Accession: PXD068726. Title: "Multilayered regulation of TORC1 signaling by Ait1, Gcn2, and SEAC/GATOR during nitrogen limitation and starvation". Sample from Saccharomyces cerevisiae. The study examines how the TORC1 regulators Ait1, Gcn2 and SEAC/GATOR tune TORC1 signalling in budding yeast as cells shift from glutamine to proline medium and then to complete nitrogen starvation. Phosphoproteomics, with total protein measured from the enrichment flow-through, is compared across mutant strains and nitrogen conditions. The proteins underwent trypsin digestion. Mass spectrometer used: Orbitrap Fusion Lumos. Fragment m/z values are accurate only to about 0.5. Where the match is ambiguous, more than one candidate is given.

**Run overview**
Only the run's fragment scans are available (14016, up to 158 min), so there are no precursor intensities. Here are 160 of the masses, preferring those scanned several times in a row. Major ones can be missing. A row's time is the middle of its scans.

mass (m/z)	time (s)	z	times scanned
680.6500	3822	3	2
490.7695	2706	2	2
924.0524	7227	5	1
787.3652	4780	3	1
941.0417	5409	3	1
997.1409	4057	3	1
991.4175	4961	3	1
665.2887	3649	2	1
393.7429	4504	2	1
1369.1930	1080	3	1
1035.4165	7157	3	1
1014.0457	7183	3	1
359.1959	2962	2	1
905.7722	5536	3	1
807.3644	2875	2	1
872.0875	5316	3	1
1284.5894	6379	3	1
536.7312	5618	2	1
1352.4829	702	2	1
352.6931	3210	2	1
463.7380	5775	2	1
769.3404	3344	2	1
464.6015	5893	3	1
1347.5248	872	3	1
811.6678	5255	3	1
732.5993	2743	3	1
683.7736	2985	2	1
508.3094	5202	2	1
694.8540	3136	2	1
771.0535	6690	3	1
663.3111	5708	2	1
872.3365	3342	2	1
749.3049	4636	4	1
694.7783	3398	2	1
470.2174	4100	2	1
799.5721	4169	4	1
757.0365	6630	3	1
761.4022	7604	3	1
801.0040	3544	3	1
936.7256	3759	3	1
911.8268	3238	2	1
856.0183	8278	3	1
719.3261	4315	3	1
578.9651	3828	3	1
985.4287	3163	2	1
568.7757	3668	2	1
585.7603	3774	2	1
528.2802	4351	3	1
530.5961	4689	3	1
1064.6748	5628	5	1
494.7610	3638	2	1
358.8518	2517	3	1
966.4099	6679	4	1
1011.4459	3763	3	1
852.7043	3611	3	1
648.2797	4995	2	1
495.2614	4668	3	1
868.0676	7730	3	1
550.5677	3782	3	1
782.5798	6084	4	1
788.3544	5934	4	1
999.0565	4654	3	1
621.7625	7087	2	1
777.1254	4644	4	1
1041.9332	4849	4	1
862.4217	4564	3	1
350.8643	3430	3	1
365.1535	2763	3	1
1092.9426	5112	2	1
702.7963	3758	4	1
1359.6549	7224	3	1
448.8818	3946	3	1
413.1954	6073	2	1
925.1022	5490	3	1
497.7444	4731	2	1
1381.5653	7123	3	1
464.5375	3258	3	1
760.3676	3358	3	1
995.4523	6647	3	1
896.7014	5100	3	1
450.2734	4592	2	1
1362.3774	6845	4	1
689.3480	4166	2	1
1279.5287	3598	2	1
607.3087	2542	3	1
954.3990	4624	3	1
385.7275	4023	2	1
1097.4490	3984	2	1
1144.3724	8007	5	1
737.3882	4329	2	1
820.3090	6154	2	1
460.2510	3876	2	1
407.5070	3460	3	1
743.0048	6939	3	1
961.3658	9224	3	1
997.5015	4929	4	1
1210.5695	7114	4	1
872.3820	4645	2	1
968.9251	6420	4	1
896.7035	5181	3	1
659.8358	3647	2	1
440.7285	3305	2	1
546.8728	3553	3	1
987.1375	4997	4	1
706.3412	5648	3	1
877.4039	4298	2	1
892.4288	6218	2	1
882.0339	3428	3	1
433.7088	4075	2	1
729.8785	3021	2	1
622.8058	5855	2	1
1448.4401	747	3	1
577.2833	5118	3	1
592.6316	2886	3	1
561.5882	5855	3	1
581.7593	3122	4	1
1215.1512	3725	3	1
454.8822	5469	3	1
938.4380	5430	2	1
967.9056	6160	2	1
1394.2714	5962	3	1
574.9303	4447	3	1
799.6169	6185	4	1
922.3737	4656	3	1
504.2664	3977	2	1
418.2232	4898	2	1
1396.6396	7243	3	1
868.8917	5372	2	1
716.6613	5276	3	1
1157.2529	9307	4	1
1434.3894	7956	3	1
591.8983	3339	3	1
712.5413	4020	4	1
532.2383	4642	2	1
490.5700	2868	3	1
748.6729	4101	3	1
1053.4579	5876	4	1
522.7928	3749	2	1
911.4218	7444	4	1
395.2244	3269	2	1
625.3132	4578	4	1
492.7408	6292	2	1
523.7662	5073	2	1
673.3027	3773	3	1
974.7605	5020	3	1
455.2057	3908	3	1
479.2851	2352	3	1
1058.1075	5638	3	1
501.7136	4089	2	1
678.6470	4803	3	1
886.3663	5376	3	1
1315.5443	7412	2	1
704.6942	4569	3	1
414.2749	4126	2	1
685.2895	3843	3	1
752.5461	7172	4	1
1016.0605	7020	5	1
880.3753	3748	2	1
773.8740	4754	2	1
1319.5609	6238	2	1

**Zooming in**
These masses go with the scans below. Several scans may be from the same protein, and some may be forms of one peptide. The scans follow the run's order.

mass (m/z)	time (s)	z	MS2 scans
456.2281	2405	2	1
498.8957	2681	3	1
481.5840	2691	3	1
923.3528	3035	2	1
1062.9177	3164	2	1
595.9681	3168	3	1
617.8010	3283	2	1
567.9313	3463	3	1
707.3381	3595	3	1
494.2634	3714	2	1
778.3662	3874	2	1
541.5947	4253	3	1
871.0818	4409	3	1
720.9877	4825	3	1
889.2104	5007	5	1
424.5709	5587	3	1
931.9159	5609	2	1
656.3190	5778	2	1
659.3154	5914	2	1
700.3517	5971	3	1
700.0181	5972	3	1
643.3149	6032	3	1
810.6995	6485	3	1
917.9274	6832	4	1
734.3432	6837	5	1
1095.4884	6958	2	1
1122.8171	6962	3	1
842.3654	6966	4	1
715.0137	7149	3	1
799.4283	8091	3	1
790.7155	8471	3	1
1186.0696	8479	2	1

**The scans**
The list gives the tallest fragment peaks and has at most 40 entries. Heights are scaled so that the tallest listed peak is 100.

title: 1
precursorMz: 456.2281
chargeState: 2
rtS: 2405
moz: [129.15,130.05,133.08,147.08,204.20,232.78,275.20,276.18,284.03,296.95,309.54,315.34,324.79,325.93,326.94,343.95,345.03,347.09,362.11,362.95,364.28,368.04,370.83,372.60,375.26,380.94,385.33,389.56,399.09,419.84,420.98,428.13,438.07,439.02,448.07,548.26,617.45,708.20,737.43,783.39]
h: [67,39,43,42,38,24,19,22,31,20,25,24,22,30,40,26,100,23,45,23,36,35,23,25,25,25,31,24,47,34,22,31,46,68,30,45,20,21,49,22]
Annotation: y1 +K = 147.08, y2 +G = 204.20, y3 +C(cam) = 364.28, y6++ +RLY = 399.09, b3 +DRL = 385.33, b4 +Y = 548.26, b5 +C(cam) = 708.20, y1-H2O = 129.15
Possible identities:
1. DRLYC(cam)GK: 98%
Protein: Ubiquitin-ribosomal protein eS31 fusion protein (RPS31, P05759)

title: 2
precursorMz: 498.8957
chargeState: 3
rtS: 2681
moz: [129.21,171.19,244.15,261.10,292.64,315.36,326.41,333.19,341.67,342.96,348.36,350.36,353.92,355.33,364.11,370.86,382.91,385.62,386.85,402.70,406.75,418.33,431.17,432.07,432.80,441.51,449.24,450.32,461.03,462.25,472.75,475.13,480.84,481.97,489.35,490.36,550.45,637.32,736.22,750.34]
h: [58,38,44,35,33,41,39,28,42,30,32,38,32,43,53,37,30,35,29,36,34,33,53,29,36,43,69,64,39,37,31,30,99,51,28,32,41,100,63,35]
Annotation: y2 +NK = 261.10, y3 +S = 348.36, y4 +T = 449.24, y5 +T = 550.45, y6 +S = 637.32, y7 +I = 750.34, b9-H3PO4++ = 475.13
Possible identities:
1. QHSNPT(ph)ISTTSNK: 70%
2. QHS(ph)NPTISTTSNK: 30%
Too few site-determining ions to place the modification firmly.
Protein: Uncharacterized protein YBR225W (YBR225W, P38321)

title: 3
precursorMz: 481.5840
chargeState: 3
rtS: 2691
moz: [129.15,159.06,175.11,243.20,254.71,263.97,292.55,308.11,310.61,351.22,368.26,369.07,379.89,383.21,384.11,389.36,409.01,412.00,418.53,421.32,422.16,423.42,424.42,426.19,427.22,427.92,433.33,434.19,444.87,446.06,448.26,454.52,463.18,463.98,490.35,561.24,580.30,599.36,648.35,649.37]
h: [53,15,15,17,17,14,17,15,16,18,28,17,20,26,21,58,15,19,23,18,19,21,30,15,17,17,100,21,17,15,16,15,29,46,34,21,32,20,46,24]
Annotation: y4 = 389.36, y5 +T = 490.35, y6 +A = 561.24, y7 +S = 648.35, y1-H2O = 129.15, y7 iso1 = 649.37
Possible identities:
1. KETS(ph)IGVSATGGKK: 65%
2. KET(ph)SIGVSATGGKK: 30%
Too few site-determining ions to place the modification firmly.
Protein: DNA-directed RNA polymerase I subunit RPA14 (RPA14, P50106)

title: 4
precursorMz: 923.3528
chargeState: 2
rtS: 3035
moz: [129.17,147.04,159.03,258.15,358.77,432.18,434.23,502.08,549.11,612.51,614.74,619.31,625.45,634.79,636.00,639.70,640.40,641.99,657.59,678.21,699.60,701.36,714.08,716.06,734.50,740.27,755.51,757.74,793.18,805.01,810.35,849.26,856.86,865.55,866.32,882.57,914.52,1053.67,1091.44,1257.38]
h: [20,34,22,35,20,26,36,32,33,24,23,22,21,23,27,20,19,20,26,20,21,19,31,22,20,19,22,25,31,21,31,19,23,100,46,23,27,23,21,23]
Annotation: y1 +K = 147.04, y4 +ASE = 434.23, y5 +D = 549.11, y6 +E = 678.21, y1-H2O = 129.17, y10-H3PO4 = 1091.44, y11-H3PO4++ = 614.74, y14-H3PO4++ = 810.35, b4-H2O = 502.08, b2-H2O or y2-H2O = 258.15, b5-NH3 or b10-H2O++ = 640.40, p-H2O++ = 914.52
Possible identities:
1. QFEDHQSS(ph)EEDASEK: 50%
2. QFEDHQS(ph)SEEDASEK: 50%
Too few site-determining ions to place the modification firmly.
Protein: Nucleoporin NUP159 (NUP159, P40477)

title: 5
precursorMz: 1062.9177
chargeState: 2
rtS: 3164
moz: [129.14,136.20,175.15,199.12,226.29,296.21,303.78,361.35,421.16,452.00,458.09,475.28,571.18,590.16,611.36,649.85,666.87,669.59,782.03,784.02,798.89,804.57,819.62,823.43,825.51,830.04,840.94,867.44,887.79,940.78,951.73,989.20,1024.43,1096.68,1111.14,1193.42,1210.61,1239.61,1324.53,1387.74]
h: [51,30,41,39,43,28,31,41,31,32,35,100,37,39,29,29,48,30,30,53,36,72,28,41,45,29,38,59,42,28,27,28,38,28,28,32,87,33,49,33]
Annotation: y1 +R = 175.15, y3 +GE = 361.35, y4 +N = 475.28, y5 +D = 590.16, y7 +NY = 867.44, y9 +DN = 1096.68, y11 +GG = 1210.61, y12 +N = 1324.53, b5-NH3 = 571.18, immonium Y = 136.20
Possible identities:
1. ENDDNVNNGGDNNYDNGER: 99%
Protein: Vacuolar membrane-associated protein IML1 (IML1, P47170)

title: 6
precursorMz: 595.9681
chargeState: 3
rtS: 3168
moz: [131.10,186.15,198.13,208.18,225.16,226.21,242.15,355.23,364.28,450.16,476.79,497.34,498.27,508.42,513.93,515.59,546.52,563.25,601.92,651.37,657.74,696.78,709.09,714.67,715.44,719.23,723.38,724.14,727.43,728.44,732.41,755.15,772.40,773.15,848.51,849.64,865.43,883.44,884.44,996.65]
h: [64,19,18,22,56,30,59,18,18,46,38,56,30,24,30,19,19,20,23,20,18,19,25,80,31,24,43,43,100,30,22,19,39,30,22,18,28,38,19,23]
Annotation: y6 = 727.43, y6++ = 364.28, y12++ = 724.14, y13++ +P = 772.40, y13+++ = 515.59, b2 +IQ = 242.15, p-H3PO4+++ = 563.25, y6 iso1 = 728.44
Possible identities:
1. IQPQSHISS(ph)PPRTEK as its M+1 isotope: 80%
2. IQPQSHIS(ph)SPPRTEK as its M+1 isotope: 5%
Too few site-determining ions to place the modification firmly.
Protein: Uncharacterized protein YBR225W (YBR225W, P38321)

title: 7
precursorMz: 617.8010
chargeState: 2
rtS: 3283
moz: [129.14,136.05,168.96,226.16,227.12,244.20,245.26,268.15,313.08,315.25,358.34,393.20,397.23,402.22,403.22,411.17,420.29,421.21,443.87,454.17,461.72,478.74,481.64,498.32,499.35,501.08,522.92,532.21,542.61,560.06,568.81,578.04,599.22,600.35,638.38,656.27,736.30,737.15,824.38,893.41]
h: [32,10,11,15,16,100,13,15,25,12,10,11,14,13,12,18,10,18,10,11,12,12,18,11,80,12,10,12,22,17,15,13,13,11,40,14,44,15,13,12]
Annotation: y2 +PK = 244.20, y3 +A = 315.25, y4 +S = 402.22, y5 +P = 499.35, y8 +PLD = 824.38, b3 +S(ph)RS = 411.17, b6 +PLD = 736.30, y1-H2O = 129.14, y2-NH3 = 227.12, b3-H3PO4 = 313.08, b3-H2O = 393.20, b6-H3PO4 = 638.38, b2-H3PO4 or y2-H2O = 226.16, b9-H3PO4 or y9-H2O = 893.41, p-H3PO4++ = 568.81, b6 iso1 = 737.15
Possible identities:
1. S(ph)RSPLDPSAPK: 50%
2. SRS(ph)PLDPSAPK: 45%
Too few site-determining ions to place the modification firmly.
Protein: Protein ATP11, mitochondrial (ATP11, P32453)

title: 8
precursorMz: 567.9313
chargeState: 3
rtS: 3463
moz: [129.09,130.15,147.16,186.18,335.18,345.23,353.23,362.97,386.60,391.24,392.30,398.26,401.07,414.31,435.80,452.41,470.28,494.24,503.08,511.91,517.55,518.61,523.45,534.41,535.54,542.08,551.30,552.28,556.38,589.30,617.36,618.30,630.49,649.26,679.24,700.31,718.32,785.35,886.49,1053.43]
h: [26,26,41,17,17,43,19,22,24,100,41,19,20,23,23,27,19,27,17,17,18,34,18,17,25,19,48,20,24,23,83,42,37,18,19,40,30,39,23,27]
Annotation: y1 +K = 147.16, y3 +PT = 345.23, y5 +HS(ph) = 649.26, b3 +RYA = 391.24, b5 +PE = 617.36, b6 +T = 718.32, b9 +TSF = 1053.43, y4-H3PO4 = 414.31, y5-H3PO4 = 551.30, y8-H3PO4 = 886.49, y9-H2O++ = 534.41, b4-H2O = 470.28, b6-H2O = 700.31, b11-H3PO4++ = 630.49, a5 = 589.30, a1 or y1-H2O = 129.09, y4-H2O or y9-H3PO4++ = 494.24, b11++ or b12-H3PO4++ = 679.24, p-H3PO4+++ = 535.54, y5-H3PO4 iso1 = 552.28, b5 iso1 = 618.30
Possible identities:
1. RYAPETTSFHS(ph)PTK: 99%
Protein: ATP-dependent DNA helicase SRS2 (SRS2, P12954)

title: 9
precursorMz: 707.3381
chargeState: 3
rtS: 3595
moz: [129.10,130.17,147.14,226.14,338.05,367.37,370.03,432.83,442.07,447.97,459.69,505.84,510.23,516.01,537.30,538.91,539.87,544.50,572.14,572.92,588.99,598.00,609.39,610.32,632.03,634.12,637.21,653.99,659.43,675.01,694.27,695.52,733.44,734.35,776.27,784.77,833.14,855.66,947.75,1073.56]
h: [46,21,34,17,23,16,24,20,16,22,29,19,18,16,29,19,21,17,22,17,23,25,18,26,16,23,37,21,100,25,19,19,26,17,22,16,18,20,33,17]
Annotation: y1 +K = 147.14, y6 = 733.44, y9++ +LQI = 544.50, b2 +KP = 226.14, b12++ = 694.27, y1-H2O = 129.10, y15-H3PO4++ = 855.66, b11-H3PO4++ = 588.99, y3 or y6++ = 367.37, y16++ or y17-H3PO4++ = 947.75, p-H3PO4+++ = 675.01
Possible identities:
1. KPSTVSEHS(ph)LQIHNDGYK: 35%
2. KPS(ph)TVSEHSLQIHNDGYK: 15%
3. KPSTVS(ph)EHSLQIHNDGYK: 10%
4. KPST(ph)VSEHSLQIHNDGYK: 10%
Too few site-determining ions to place the modification firmly.
Protein: Homoserine O-acetyltransferase (MET2, P08465), if the peptide is right

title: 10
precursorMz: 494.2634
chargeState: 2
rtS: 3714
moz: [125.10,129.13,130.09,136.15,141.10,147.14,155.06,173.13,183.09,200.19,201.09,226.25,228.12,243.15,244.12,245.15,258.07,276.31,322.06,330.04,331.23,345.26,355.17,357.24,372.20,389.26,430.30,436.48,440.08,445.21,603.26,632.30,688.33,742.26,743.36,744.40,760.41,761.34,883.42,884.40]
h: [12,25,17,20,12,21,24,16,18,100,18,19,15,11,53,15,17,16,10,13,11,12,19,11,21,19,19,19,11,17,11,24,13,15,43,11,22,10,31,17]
Annotation: y1 +K = 147.14, y2 +E = 276.31, y3 +L = 389.26, y5 +NE = 632.30, y6 +Q = 760.41, b2 +NL = 228.12, y1-H2O = 129.13, y3-NH3 = 372.20, y6-NH3 = 743.36, a2 = 200.19, y6-NH3 iso1 = 744.40, y6 iso1 = 761.34
Possible identities:
1. NLQNELEK: 90%
Protein: Reticulon-like protein 1 (RTN1, Q04947)

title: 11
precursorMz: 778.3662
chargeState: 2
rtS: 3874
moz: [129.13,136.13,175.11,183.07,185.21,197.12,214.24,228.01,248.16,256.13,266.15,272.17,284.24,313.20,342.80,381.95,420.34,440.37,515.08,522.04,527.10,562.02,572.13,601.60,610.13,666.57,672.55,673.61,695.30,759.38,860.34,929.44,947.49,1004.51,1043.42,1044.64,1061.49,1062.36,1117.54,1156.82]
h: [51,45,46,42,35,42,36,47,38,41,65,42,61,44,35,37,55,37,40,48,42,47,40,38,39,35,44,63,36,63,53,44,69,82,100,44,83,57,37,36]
Annotation: y1 +R = 175.11, y2 +P = 272.17, y7 = 759.38, y8 +T = 860.34, y9 +S = 947.49, y10 +N = 1061.49, b2-H3PO4 = 183.07, b3-H3PO4 = 284.24, y10 iso1 = 1062.36
Possible identities:
1. VT(ph)TINSTSANNTPR: 90%
2. VTT(ph)INSTSANNTPR: 10%
Too few site-determining ions to place the modification firmly.
Protein: Homeostatic regulator of DAG (CRM2, Q12275)

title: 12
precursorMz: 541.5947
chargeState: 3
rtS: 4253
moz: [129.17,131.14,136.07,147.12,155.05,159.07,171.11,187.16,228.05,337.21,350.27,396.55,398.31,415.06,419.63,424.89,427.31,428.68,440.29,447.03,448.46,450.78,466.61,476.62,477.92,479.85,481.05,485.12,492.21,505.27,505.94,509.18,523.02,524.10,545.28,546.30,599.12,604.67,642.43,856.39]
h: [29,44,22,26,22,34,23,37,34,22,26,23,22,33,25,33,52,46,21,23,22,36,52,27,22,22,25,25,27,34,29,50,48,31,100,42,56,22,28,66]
Annotation: y4 = 448.46, y5 +P = 545.28, y8 +SSH = 856.39, y9++ +L = 485.12, y11++ +IN = 599.12, y12++ +S = 642.43, b2 +SA = 159.07, a2 = 131.14, y8++ or y12+++ = 428.68, p-H3PO4+++ = 509.18, y5 iso1 = 546.30
Possible identities:
1. SAT(ph)SINLSSHPVSSR: 55%
2. SATS(ph)INLSSHPVSSR: 25%
3. S(ph)ATSINLSSHPVSSR: 15%
Too few site-determining ions to place the modification firmly.
Protein: Uncharacterized protein YJL016W (YJL016W, P47072)

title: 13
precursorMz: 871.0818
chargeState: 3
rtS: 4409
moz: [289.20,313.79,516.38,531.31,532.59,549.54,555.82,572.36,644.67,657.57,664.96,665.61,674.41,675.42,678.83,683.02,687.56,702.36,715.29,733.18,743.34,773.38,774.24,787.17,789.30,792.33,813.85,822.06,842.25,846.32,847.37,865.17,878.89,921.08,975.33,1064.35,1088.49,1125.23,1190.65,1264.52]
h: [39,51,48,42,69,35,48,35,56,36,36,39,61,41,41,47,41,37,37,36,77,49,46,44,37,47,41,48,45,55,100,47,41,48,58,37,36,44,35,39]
Annotation: y2 +NR = 289.20, y4 +NL = 516.38, y7 +DSA = 789.30, y8 +G = 846.32, y9 +E = 975.33, y10 +L = 1088.49, b10++ = 532.59, b12 +SN = 1264.52, y6 or y13++ = 674.41, p-H2O+++ = 865.17
Possible identities:
1. RSQANSFSNASNTGTLEGDSANLNR: 99%
Protein: Autophagy-related protein 21 (ATG21, Q02887)

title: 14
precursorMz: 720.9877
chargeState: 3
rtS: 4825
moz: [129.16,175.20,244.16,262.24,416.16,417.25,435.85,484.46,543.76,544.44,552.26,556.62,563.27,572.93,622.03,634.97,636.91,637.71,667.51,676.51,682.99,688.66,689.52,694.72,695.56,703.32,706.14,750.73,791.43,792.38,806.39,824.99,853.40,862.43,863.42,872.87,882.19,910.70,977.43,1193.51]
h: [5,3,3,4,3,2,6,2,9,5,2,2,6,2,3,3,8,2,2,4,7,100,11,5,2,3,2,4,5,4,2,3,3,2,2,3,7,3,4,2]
Annotation: y1 +R = 175.20, b5 = 563.27, b6 +I = 676.51, b7 +D = 791.43, b8 +A = 862.43, b9 +D = 977.43, b11 +SE = 1193.51, b17++ = 910.70, y2-H3PO4 = 244.16, y4-H3PO4 = 416.16, y8-H3PO4++ = 435.85, y10-H3PO4++ = 543.76, y12-H3PO4++ = 636.91, y16-H3PO4++ = 882.19, p-H3PO4+++ = 688.66
Possible identities:
1. SGRFDIDADSEANLRGDS(ph)R: 95%
2. SGRFDIDADS(ph)EANLRGDSR: 5%
Too few site-determining ions to place the modification firmly.
Protein: Uncharacterized membrane protein TOS7 (TOS7, Q08157)

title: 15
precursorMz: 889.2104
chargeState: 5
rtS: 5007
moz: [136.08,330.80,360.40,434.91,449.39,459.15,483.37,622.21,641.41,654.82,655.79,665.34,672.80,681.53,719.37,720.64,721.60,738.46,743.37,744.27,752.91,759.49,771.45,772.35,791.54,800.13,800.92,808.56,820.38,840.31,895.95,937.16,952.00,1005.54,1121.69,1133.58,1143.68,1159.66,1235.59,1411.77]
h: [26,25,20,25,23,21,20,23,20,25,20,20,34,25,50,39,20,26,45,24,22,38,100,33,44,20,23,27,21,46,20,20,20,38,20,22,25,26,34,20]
Annotation: y3 +HFR = 459.15, y4 +Y = 622.21, y5 +P = 719.37, y5++ = 360.40, y6 +T = 820.38, y8 +GQ = 1005.54, b6 = 771.45, b7++ +P = 434.91, b8++ +P = 483.37, b10 +PA = 1133.58, b12 +YD = 1411.77, b21+++ = 791.54, a6 or y20-H2O+++ = 743.37, immonium Y = 136.08, b6 iso1 = 772.35
Possible identities:
1. YERPPQPPPAYDPNHRPPSSSENS(ph)AAANVNDGQTPYHFR as its M+1 isotope: 25%
2. YERPPQPPPAYDPNHRPPSSS(ph)ENSAAANVNDGQTPYHFR as its M+1 isotope: 20%
3. YERPPQPPPAYDPNHRPPS(ph)SSENSAAANVNDGQTPYHFR as its M+1 isotope: 20%
4. YERPPQPPPAYDPNHRPPSS(ph)SENSAAANVNDGQTPYHFR as its M+1 isotope: 20%
Too few site-determining ions to place the modification firmly.
Protein: Protein PNS1 (PNS1, Q12412)

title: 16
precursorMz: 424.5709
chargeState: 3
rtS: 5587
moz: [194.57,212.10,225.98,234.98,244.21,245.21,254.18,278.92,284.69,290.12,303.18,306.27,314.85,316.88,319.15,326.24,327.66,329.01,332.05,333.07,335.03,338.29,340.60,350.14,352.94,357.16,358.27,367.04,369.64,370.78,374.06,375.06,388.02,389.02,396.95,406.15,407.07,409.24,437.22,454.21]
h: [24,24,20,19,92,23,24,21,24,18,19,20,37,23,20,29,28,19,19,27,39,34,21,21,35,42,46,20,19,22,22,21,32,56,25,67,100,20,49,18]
Annotation: y2 +PK = 244.21, y3 +L = 357.16, y4 +P = 454.21, b2 +RP = 254.18
Possible identities:
1. RPS(ph)NIGLPLPK: 95%
Protein: MAP kinase kinase kinase SSK2 (SSK2, P53599)

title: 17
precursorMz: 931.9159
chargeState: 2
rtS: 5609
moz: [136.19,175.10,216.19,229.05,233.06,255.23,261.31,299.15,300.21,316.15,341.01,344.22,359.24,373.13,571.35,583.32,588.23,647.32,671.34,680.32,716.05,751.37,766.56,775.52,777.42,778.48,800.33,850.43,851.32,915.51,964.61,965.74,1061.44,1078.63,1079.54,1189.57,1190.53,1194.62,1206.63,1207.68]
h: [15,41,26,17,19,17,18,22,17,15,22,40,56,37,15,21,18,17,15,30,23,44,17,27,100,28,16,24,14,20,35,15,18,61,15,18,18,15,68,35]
Annotation: y1 +R = 175.10, y3 +AI = 359.24, y5 +ND = 588.23, y6 +Y = 751.37, y7 +V = 850.43, y8 +N = 964.61, y9 +N = 1078.63, y10 +Q = 1206.63, b2 +NT = 216.19, y5-NH3 = 571.35, y9-NH3 = 1061.44, y10-NH3 = 1189.57, y13-H3PO4++ = 775.52, b3-H3PO4 = 299.15, b8-H3PO4 = 915.51, immonium Y = 136.19, y7 iso1 = 851.32, y8 iso1 = 965.74, y9 iso1 = 1079.54, y10 iso1 = 1207.68
Possible identities:
1. NTT(ph)PYQNNVYNDAIR: 95%
Protein: High osmolarity signaling protein SHO1 (SHO1, P40073)

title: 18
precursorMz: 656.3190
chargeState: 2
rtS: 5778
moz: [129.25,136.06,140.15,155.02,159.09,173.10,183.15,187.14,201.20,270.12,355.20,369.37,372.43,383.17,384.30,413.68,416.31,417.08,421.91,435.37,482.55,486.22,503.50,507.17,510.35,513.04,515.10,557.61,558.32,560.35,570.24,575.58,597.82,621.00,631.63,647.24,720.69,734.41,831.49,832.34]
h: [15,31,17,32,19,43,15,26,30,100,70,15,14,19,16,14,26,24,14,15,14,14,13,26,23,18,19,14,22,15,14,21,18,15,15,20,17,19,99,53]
Annotation: y5 = 503.50, y8 +SSG = 734.41, y9 +P = 831.49, y9++ = 416.31, b2 +SL = 201.20, y1-H2O = 129.25, y5-NH3 = 486.22, b2-H2O = 183.15, b3-H3PO4 = 270.12, b4-H3PO4 = 383.17, a2 = 173.10, y6 or b5-H2O = 560.35, y9 iso1 = 832.34
Possible identities:
1. SLS(ph)LPSSGADAVK: 85%
2. S(ph)LSLPSSGADAVK: 10%
Too few site-determining ions to place the modification firmly.
Protein: Uncharacterized protein YBR225W (YBR225W, P38321)

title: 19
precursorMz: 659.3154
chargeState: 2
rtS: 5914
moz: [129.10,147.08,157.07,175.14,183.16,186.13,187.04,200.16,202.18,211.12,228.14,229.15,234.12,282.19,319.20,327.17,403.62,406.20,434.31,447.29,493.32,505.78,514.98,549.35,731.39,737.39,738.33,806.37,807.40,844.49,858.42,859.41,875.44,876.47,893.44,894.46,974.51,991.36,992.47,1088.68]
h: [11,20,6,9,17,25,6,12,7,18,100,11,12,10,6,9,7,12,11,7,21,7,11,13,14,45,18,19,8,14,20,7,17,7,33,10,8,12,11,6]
Annotation: y1 +K = 147.08, y3 +AT = 319.20, y4 +S = 406.20, y5 +S = 493.32, y7 +PF = 737.39, y9 +SS(ph) = 991.36, b2 +IN = 228.14, b3 +V = 327.17, y1-H2O = 129.10, y8-H3PO4 = 806.37, y8-H3PO4++ = 403.62, y9-H3PO4 = 893.44, y9-H3PO4++ = 447.29, b2-NH3 = 211.12, a2 = 200.16, y7 iso1 = 738.33, y9-H3PO4 iso1 = 894.46
Possible identities:
1. INVSS(ph)PFSSATK: 98%
Protein: General transcription and DNA repair factor IIH subunit TFB6 (TFB6, Q08816)

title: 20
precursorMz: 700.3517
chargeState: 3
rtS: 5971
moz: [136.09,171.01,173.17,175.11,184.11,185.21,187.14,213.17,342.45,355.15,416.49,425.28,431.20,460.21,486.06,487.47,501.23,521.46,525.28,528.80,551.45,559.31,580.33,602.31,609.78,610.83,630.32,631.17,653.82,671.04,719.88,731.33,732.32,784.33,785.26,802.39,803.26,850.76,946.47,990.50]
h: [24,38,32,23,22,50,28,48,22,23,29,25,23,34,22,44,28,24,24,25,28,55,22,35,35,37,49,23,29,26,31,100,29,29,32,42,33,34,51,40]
Annotation: y1 +R = 175.11, y4 +NNG = 460.21, y5 +V = 559.31, y6 +A = 630.32, y7 +T = 731.33, y8 +A = 802.39, y10 +ST = 990.50, b2 +VA = 171.01, b4++ +TT = 187.14, y8-H2O = 784.33, b4-H2O = 355.15, b6-H2O = 525.28, y6 iso1 = 631.17, y7 iso1 = 732.32
Possible identities:
1. VATTAVS(ph)PSTISTATAVNNGR as its M+1 isotope: 40%
2. VATTAVSPS(ph)TISTATAVNNGR as its M+1 isotope: 20%
3. VATTAVSPST(ph)ISTATAVNNGR as its M+1 isotope: 10%
4. VATT(ph)AVSPSTISTATAVNNGR as its M+1 isotope: 10%
Too few site-determining ions to place the modification firmly.
Protein: Transcriptional regulatory protein PHO23 (PHO23, P50947), if the peptide is right

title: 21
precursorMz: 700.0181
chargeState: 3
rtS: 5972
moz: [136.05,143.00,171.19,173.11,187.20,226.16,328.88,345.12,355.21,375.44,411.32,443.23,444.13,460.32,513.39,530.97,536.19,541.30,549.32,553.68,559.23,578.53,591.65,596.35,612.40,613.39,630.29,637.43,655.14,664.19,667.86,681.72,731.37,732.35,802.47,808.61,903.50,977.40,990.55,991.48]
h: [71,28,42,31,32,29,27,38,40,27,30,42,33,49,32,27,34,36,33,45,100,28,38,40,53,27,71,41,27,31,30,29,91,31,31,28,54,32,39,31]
Annotation: y4 = 460.32, y5 +V = 559.23, y6 +A = 630.29, y7 +T = 731.37, y8 +A = 802.47, y9 +T = 903.50, y10 +S = 990.55, b2 +VA = 171.19, y5-H2O = 541.30, b12-H3PO4++ = 549.32, b7-H3PO4 or y6-H2O = 612.40, y7 iso1 = 732.35, y10 iso1 = 991.48
Possible identities:
1. VATTAVS(ph)PSTISTATAVNNGR: 45%
2. VATTAVSPS(ph)TISTATAVNNGR: 35%
3. VATTAVSPST(ph)ISTATAVNNGR: 15%
Too few site-determining ions to place the modification firmly.
Protein: Transcriptional regulatory protein PHO23 (PHO23, P50947)

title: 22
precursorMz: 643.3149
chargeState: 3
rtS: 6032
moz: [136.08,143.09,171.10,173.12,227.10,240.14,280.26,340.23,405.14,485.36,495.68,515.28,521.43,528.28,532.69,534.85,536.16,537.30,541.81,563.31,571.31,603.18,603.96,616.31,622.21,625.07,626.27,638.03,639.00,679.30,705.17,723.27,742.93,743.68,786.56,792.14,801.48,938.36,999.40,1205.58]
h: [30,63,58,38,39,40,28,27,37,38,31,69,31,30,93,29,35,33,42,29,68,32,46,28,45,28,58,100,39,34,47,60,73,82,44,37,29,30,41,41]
Annotation: y3 +YFR = 485.36, y6 +STQ = 801.48, y7 +H = 938.36, y10 +PGL = 1205.58, y10++ = 603.18, y12++ +IS(ph) = 743.68, y13++ +P = 792.14, y13+++ = 528.28, b2 +VA = 171.10, y14-H3PO4++ = 786.56, b3-H2O = 240.14, a2 = 143.09, immonium Y = 136.08
Possible identities:
1. VASSPIS(ph)PGLHSTQYFR as its M+1 isotope: 98%
Protein: MAP kinase kinase kinase SSK2 (SSK2, P53599)

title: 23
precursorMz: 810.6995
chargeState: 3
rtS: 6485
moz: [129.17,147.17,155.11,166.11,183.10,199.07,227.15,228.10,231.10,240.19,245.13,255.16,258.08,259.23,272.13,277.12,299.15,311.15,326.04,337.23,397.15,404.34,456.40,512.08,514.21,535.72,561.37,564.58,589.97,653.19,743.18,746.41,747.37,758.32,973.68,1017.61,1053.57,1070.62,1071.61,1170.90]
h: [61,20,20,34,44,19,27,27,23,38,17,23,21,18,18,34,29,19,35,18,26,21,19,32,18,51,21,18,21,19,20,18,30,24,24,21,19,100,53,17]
Annotation: y2 +PR = 272.13, y4 +NK = 514.21, y6 +ND = 743.18, y8 +TE = 973.68, y9 +P = 1070.62, y9++ = 535.72, y15+++ = 589.97, y18++ +PIG = 1017.61, b3 +TS(ph)G = 326.04, b4 +A = 397.15, b3-H3PO4 = 228.10, b4-H3PO4 = 299.15, y2-NH3 or b6-H3PO4++ = 255.16, y9 iso1 = 1071.61
Possible identities:
1. TS(ph)GAPIGSFDEAFPTENDNKPR: 55%
2. T(ph)SGAPIGSFDEAFPTENDNKPR: 30%
Too few site-determining ions to place the modification firmly.
Protein: Protein PNS1 (PNS1, Q12412)

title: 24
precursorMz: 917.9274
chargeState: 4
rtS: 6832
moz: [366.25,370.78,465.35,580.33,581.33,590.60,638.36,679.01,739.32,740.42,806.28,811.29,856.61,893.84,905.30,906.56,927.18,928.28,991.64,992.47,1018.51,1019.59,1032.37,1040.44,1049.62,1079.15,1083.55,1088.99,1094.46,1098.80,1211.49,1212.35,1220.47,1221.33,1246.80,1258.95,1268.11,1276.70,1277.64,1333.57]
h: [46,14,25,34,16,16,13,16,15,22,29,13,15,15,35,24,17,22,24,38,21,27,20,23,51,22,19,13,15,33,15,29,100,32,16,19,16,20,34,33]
Annotation: y16++ = 1040.44, y19++ +EVD = 1212.35, b3 +DLH = 366.25, b4 +V = 465.35, b5 +D = 580.33, b7 +PE = 806.28, b8 +V = 905.30, b9 +L = 1018.51, y6-H3PO4 = 739.32, y15-H3PO4++ = 927.18, y16-H3PO4++ = 991.64, y17-H2O++ = 1088.99, y21-H3PO4++ or y10-H2O = 1276.70, b5 iso1 = 581.33
Possible identities:
1. DLHVDPEVLLNEVDENEERQVNEDRHS(ph)TEK as its M+1 isotope: 45%
2. DLHVDPEVLLNEVDENEERQVNEDRHST(ph)EK as its M+1 isotope: 25%
3. DLHVDPEVLLNEVDENEEREVNEDRHS(ph)TEK: 15%
Protein: Iron transport multicopper oxidase FET3 (FET3, P38993), if the peptide is right

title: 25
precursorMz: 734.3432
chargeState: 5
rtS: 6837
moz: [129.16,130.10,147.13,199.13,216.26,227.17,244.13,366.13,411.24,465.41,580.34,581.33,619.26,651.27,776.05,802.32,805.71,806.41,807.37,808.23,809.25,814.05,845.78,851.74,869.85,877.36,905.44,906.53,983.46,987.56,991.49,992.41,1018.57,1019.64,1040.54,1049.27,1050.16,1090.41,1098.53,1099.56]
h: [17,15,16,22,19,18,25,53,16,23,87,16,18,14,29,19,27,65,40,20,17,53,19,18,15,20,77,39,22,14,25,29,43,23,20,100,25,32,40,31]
Annotation: y1 +K = 147.13, y15+++ = 651.27, y16++ +E = 1040.54, b3 +DLH = 366.13, b4 +V = 465.41, b5 +D = 580.34, b7 +PE = 806.41, b8 +V = 905.44, b9 +L = 1018.57, y1-H2O = 129.16, y8-H3PO4 = 983.46, y13-H3PO4++ = 805.71, y16-H3PO4++ = 991.49, y17-H3PO4++ = 1049.27, y20-H3PO4+++ = 814.05, b5 iso1 = 581.33, b7 iso1 = 807.37, b8 iso1 = 906.53, b9 iso1 = 1019.64
Possible identities:
1. DLHVDPEVLLNEVDENEERQVNEDRHS(ph)TEK: 60%
2. DLHVDPEVLLNEVDENEERQVNEDRHST(ph)EK: 35%
Too few site-determining ions to place the modification firmly.
Protein: Iron transport multicopper oxidase FET3 (FET3, P38993)

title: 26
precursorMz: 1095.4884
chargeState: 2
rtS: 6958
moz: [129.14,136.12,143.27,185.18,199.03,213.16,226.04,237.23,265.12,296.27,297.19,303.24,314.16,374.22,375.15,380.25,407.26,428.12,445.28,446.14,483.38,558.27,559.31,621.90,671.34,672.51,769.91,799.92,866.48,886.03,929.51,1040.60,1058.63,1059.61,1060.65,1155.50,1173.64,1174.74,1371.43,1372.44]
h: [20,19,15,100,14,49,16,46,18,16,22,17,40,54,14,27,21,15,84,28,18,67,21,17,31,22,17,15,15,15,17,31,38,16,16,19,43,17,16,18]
Annotation: y2 +QR = 303.24, y3 +A = 374.22, y4 +A = 445.28, y5 +L = 558.27, y6 +I = 671.34, y8 +EE = 929.51, y9 +E = 1058.63, y10 +D = 1173.64, y13++ +ES(ph)E = 799.92, b2 +IV = 213.16, b3 +T = 314.16, y4-NH3 = 428.12, y10-H2O = 1155.50, b3-H2O = 296.27, b11-H2O = 1372.44, a2 = 185.18, immonium Y = 136.12, y3 iso1 = 375.15, y4 iso1 = 446.14, y5 iso1 = 559.31, y9 iso1 = 1059.61, y10 iso1 = 1174.74
Possible identities:
1. IVTYDES(ph)EDEEEILAAQR: 60%
2. IVTY(ph)DESEDEEEILAAQR: 30%
3. IVT(ph)YDESEDEEEILAAQR: 5%
Too few site-determining ions to place the modification firmly.
Protein: Inner kinetochore subunit MIF2 (MIF2, P35201)

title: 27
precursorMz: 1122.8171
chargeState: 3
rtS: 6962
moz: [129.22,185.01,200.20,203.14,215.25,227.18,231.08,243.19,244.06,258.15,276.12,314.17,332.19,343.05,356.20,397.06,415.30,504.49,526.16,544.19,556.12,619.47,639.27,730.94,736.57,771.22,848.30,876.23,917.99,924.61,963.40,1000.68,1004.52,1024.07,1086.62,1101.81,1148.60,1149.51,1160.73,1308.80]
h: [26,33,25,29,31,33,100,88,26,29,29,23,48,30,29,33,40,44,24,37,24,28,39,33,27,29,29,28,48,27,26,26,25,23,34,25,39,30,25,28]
Annotation: y2 +EK = 276.12, y4 +NN = 504.49, y5 +D = 619.47, y7 +ND = 848.30, y8 +D = 963.40, y10 +GK = 1148.60, b2 +TE = 231.08, b3 +T = 332.19, y1-H2O = 129.22, y2-H2O = 258.15, y16-H2O++ = 924.61, b3-H2O = 314.17, b4-H2O = 415.30, b5-H2O = 544.19, a2 = 203.14, y10 iso1 = 1149.51
Possible identities:
1. TETTEIIEIINDEENDDEDGKDNDDNNEK: 90%
Protein: Protein ILM1 (ILM1, P47155)

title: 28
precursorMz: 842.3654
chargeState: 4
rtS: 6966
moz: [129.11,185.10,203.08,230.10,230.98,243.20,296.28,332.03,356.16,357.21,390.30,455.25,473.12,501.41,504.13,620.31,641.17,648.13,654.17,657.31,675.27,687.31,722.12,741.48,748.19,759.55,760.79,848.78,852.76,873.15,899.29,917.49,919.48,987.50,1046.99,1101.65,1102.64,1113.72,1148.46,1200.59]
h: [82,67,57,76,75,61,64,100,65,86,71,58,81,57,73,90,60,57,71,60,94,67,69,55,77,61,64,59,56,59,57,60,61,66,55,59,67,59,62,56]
The same neutral mass as scan 27, at another charge and at about the same time. Shared peaks include that scan's b3, y4 and y10.
Annotation: y3 +NEK = 390.30, y4 +N = 504.13, y10 = 1148.46, b3 +TET = 332.03, b6 +TEI = 675.27, b8 +IE = 917.49, b15++ = 873.15, a2 = 203.08
Possible identities:
1. TETTEIIEIINDEENDDEDGKDNDDNNEK: 90%
Protein: Protein ILM1 (ILM1, P47155)

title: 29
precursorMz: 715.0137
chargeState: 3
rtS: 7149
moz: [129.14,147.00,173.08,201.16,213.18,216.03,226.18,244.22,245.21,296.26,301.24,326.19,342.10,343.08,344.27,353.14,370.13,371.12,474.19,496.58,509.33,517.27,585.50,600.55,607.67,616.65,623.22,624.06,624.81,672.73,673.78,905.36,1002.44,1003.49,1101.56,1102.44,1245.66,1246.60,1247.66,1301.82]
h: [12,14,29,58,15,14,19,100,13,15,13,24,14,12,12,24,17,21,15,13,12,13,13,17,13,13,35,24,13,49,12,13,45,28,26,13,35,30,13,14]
Annotation: y1 +K = 147.00, y2 +P = 244.22, y5++ +NQD = 301.24, y7 +S(ph)H = 905.36, y11++ = 672.73, b2 +N(deam)G = 173.08, y1-H2O = 129.14, y2-H2O = 226.18, y3-NH3 = 342.10, y9-H3PO4++ = 517.27, y11-H3PO4 = 1245.66, b4-NH3 = 371.12, b4-H2O or y6++ = 370.13
Possible identities:
1. N(deam)GTNITVVPDIIS(ph)HNQDPK: 85%
Protein: Uncharacterized membrane protein TOS7 (TOS7, Q08157)

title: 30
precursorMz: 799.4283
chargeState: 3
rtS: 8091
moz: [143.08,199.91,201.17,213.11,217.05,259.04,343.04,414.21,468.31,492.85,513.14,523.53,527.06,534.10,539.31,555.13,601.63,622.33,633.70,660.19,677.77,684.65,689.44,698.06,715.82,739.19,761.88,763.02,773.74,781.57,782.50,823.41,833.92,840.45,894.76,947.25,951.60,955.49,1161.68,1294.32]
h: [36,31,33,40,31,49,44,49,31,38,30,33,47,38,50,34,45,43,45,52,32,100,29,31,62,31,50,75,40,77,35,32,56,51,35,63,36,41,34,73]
Annotation: y6 = 684.65, y7 +P = 781.57, y8 +L = 894.76, y9 +G = 951.60, y11 +PI = 1161.68, b4 = 414.21, b7 +S(ph)LE = 823.41, y7 iso1 = 782.50
Possible identities:
1. KPSTS(ph)LEEEGPPIGLPSIPVLR: 45%
2. KPS(ph)TSLEEEGPPIGLPSIPVLR: 25%
3. KPST(ph)SLEEEGPPIGLPSIPVLR: 20%
Too few site-determining ions to place the modification firmly.
Protein: Bud site selection protein 8 (BUD8, P41698)

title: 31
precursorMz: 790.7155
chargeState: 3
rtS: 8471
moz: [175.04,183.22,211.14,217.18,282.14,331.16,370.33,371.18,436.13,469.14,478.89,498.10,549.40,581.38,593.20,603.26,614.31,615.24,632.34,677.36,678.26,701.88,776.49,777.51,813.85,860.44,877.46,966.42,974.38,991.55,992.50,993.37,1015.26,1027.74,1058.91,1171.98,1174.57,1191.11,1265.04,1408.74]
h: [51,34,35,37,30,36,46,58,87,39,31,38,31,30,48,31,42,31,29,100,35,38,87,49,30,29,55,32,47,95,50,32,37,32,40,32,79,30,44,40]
Annotation: y1 +R = 175.04, y3 +FN = 436.13, y4 +L = 549.40, y5 +Q = 677.36, y6 +V = 776.49, y7 +T = 877.46, y8 +N = 991.55, b4 = 370.33, b5 +V = 469.14, b6 +Y = 632.34, y7-NH3 = 860.44, b3-NH3 = 282.14, b6-H2O = 614.31, y5 iso1 = 678.26, y6 iso1 = 777.51, y8 iso1 = 992.50
Possible identities:
1. SPNAVYSPGES(ph)PLNTVQLFNR: 80%
2. SPNAVYS(ph)PGESPLNTVQLFNR: 20%
Too few site-determining ions to place the modification firmly.
Protein: MAP kinase kinase kinase SSK2 (SSK2, P53599)

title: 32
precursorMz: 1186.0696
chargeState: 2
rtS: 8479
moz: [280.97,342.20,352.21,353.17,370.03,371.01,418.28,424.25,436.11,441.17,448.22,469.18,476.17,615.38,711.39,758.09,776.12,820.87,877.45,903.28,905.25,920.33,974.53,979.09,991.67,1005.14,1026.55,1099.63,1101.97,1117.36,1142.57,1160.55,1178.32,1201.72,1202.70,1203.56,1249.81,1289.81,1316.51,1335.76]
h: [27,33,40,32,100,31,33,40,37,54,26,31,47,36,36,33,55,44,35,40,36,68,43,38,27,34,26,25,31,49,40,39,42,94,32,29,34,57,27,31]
Annotation: y3 +FNR = 436.11, y6 +VQL = 776.12, y7 +T = 877.45, y8 +N = 991.67, y10 +PL = 1201.72, b4 = 370.03, b5 +V = 469.18, y15-H3PO4++ = 820.87, b3-H2O = 280.97, b4 iso1 = 371.01, y10 iso1 = 1202.70
Possible identities:
1. SPNAVYSPGES(ph)PLNTVQLFNR as its M+1 isotope: 45%
2. SPNAVYS(ph)PGESPLNTVQLFNR as its M+1 isotope: 45%
Too few site-determining ions to place the modification firmly.
Protein: MAP kinase kinase kinase SSK2 (SSK2, P53599)

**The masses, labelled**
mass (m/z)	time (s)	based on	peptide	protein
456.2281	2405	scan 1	DRLYC(cam)GK	RPS31
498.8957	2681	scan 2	QHSNPT(ph)ISTTSNK (site uncertain)	YBR225W
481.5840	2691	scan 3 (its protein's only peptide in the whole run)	KETS(ph)IGVSATGGKK (site uncertain)	RPA14 (rests on one peptide)
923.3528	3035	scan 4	QFEDHQSS(ph)EEDASEK (site uncertain)	NUP159
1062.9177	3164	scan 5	ENDDNVNNGGDNNYDNGER	IML1
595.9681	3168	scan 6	IQPQSHISS(ph)PPRTEK as its M+1 isotope (site uncertain)	YBR225W
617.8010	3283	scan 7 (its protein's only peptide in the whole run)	S(ph)RSPLDPSAPK (site uncertain)	ATP11 (rests on one peptide)
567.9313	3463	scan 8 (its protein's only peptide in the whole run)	RYAPETTSFHS(ph)PTK	SRS2 (rests on one peptide)
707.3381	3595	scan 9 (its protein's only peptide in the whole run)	KPSTVSEHS(ph)LQIHNDGYK (only a guess)	MET2, if the peptide is right (rests on one peptide)
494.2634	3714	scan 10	NLQNELEK	RTN1
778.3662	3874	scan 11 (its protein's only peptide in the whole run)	VT(ph)TINSTSANNTPR (site uncertain)	CRM2 (rests on one peptide)
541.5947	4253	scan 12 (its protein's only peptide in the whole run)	SAT(ph)SINLSSHPVSSR (site uncertain)	YJL016W (rests on one peptide)
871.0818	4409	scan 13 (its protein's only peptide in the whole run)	RSQANSFSNASNTGTLEGDSANLNR	ATG21 (rests on one peptide)
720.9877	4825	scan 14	SGRFDIDADSEANLRGDS(ph)R (site uncertain)	TOS7
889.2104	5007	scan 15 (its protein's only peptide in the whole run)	YERPPQPPPAYDPNHRPPSSSENS(ph)AAANVNDGQTPYHFR as its M+1 isotope (site uncertain)	PNS1 (rests on one peptide)
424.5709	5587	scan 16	RPS(ph)NIGLPLPK	SSK2
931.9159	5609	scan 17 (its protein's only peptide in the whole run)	NTT(ph)PYQNNVYNDAIR	SHO1 (rests on one peptide)
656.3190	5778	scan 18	SLS(ph)LPSSGADAVK (site uncertain)	YBR225W
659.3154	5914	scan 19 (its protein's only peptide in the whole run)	INVSS(ph)PFSSATK	TFB6 (rests on one peptide)
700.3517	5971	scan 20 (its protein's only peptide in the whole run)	VATTAVS(ph)PSTISTATAVNNGR as its M+1 isotope (only a guess)	PHO23, if the peptide is right (rests on one peptide)
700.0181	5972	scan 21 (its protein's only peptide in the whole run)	VATTAVS(ph)PSTISTATAVNNGR (site uncertain)	PHO23 (rests on one peptide)
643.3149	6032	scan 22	VASSPIS(ph)PGLHSTQYFR as its M+1 isotope	SSK2
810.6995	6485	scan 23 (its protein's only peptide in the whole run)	TS(ph)GAPIGSFDEAFPTENDNKPR (site uncertain)	PNS1 (rests on one peptide)
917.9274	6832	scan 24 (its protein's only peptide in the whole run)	DLHVDPEVLLNEVDENEERQVNEDRHS(ph)TEK as its M+1 isotope (only a guess)	FET3, if the peptide is right (rests on one peptide)
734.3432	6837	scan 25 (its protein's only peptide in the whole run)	DLHVDPEVLLNEVDENEERQVNEDRHS(ph)TEK (site uncertain)	FET3 (rests on one peptide)
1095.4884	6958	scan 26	IVTYDES(ph)EDEEEILAAQR (site uncertain)	MIF2
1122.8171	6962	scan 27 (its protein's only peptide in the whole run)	TETTEIIEIINDEENDDEDGKDNDDNNEK	ILM1 (rests on one peptide)
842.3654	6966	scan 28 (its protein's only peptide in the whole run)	TETTEIIEIINDEENDDEDGKDNDDNNEK	ILM1 (rests on one peptide)
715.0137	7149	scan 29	N(deam)GTNITVVPDIIS(ph)HNQDPK	TOS7
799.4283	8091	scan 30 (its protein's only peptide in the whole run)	KPSTS(ph)LEEEGPPIGLPSIPVLR (site uncertain)	BUD8 (rests on one peptide)
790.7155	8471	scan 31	SPNAVYSPGES(ph)PLNTVQLFNR (site uncertain)	SSK2
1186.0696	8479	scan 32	SPNAVYSPGES(ph)PLNTVQLFNR as its M+1 isotope (site uncertain)	SSK2

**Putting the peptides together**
- Scans 2, 6 and 18: 3 peptides of Uncharacterized protein YBR225W (YBR225W, P38321). These scans cover residues 357-369, 531-543 and 591-605 of its 900 residues.
- Scans 14 and 29: 2 peptides of Uncharacterized membrane protein TOS7 (TOS7, Q08157). These scans cover residues 215-233 and 243-261 of its 551 residues.
- Scans 15 and 23: 2 peptides of Protein PNS1 (PNS1, Q12412). These scans cover residues 7-45 and 56-77 of its 539 residues.
- Scans 16, 22, 31 and 32: 3 peptides of MAP kinase kinase kinase SSK2 (SSK2, P53599). These scans cover residues 51-88 and 116-126 of its 1579 residues.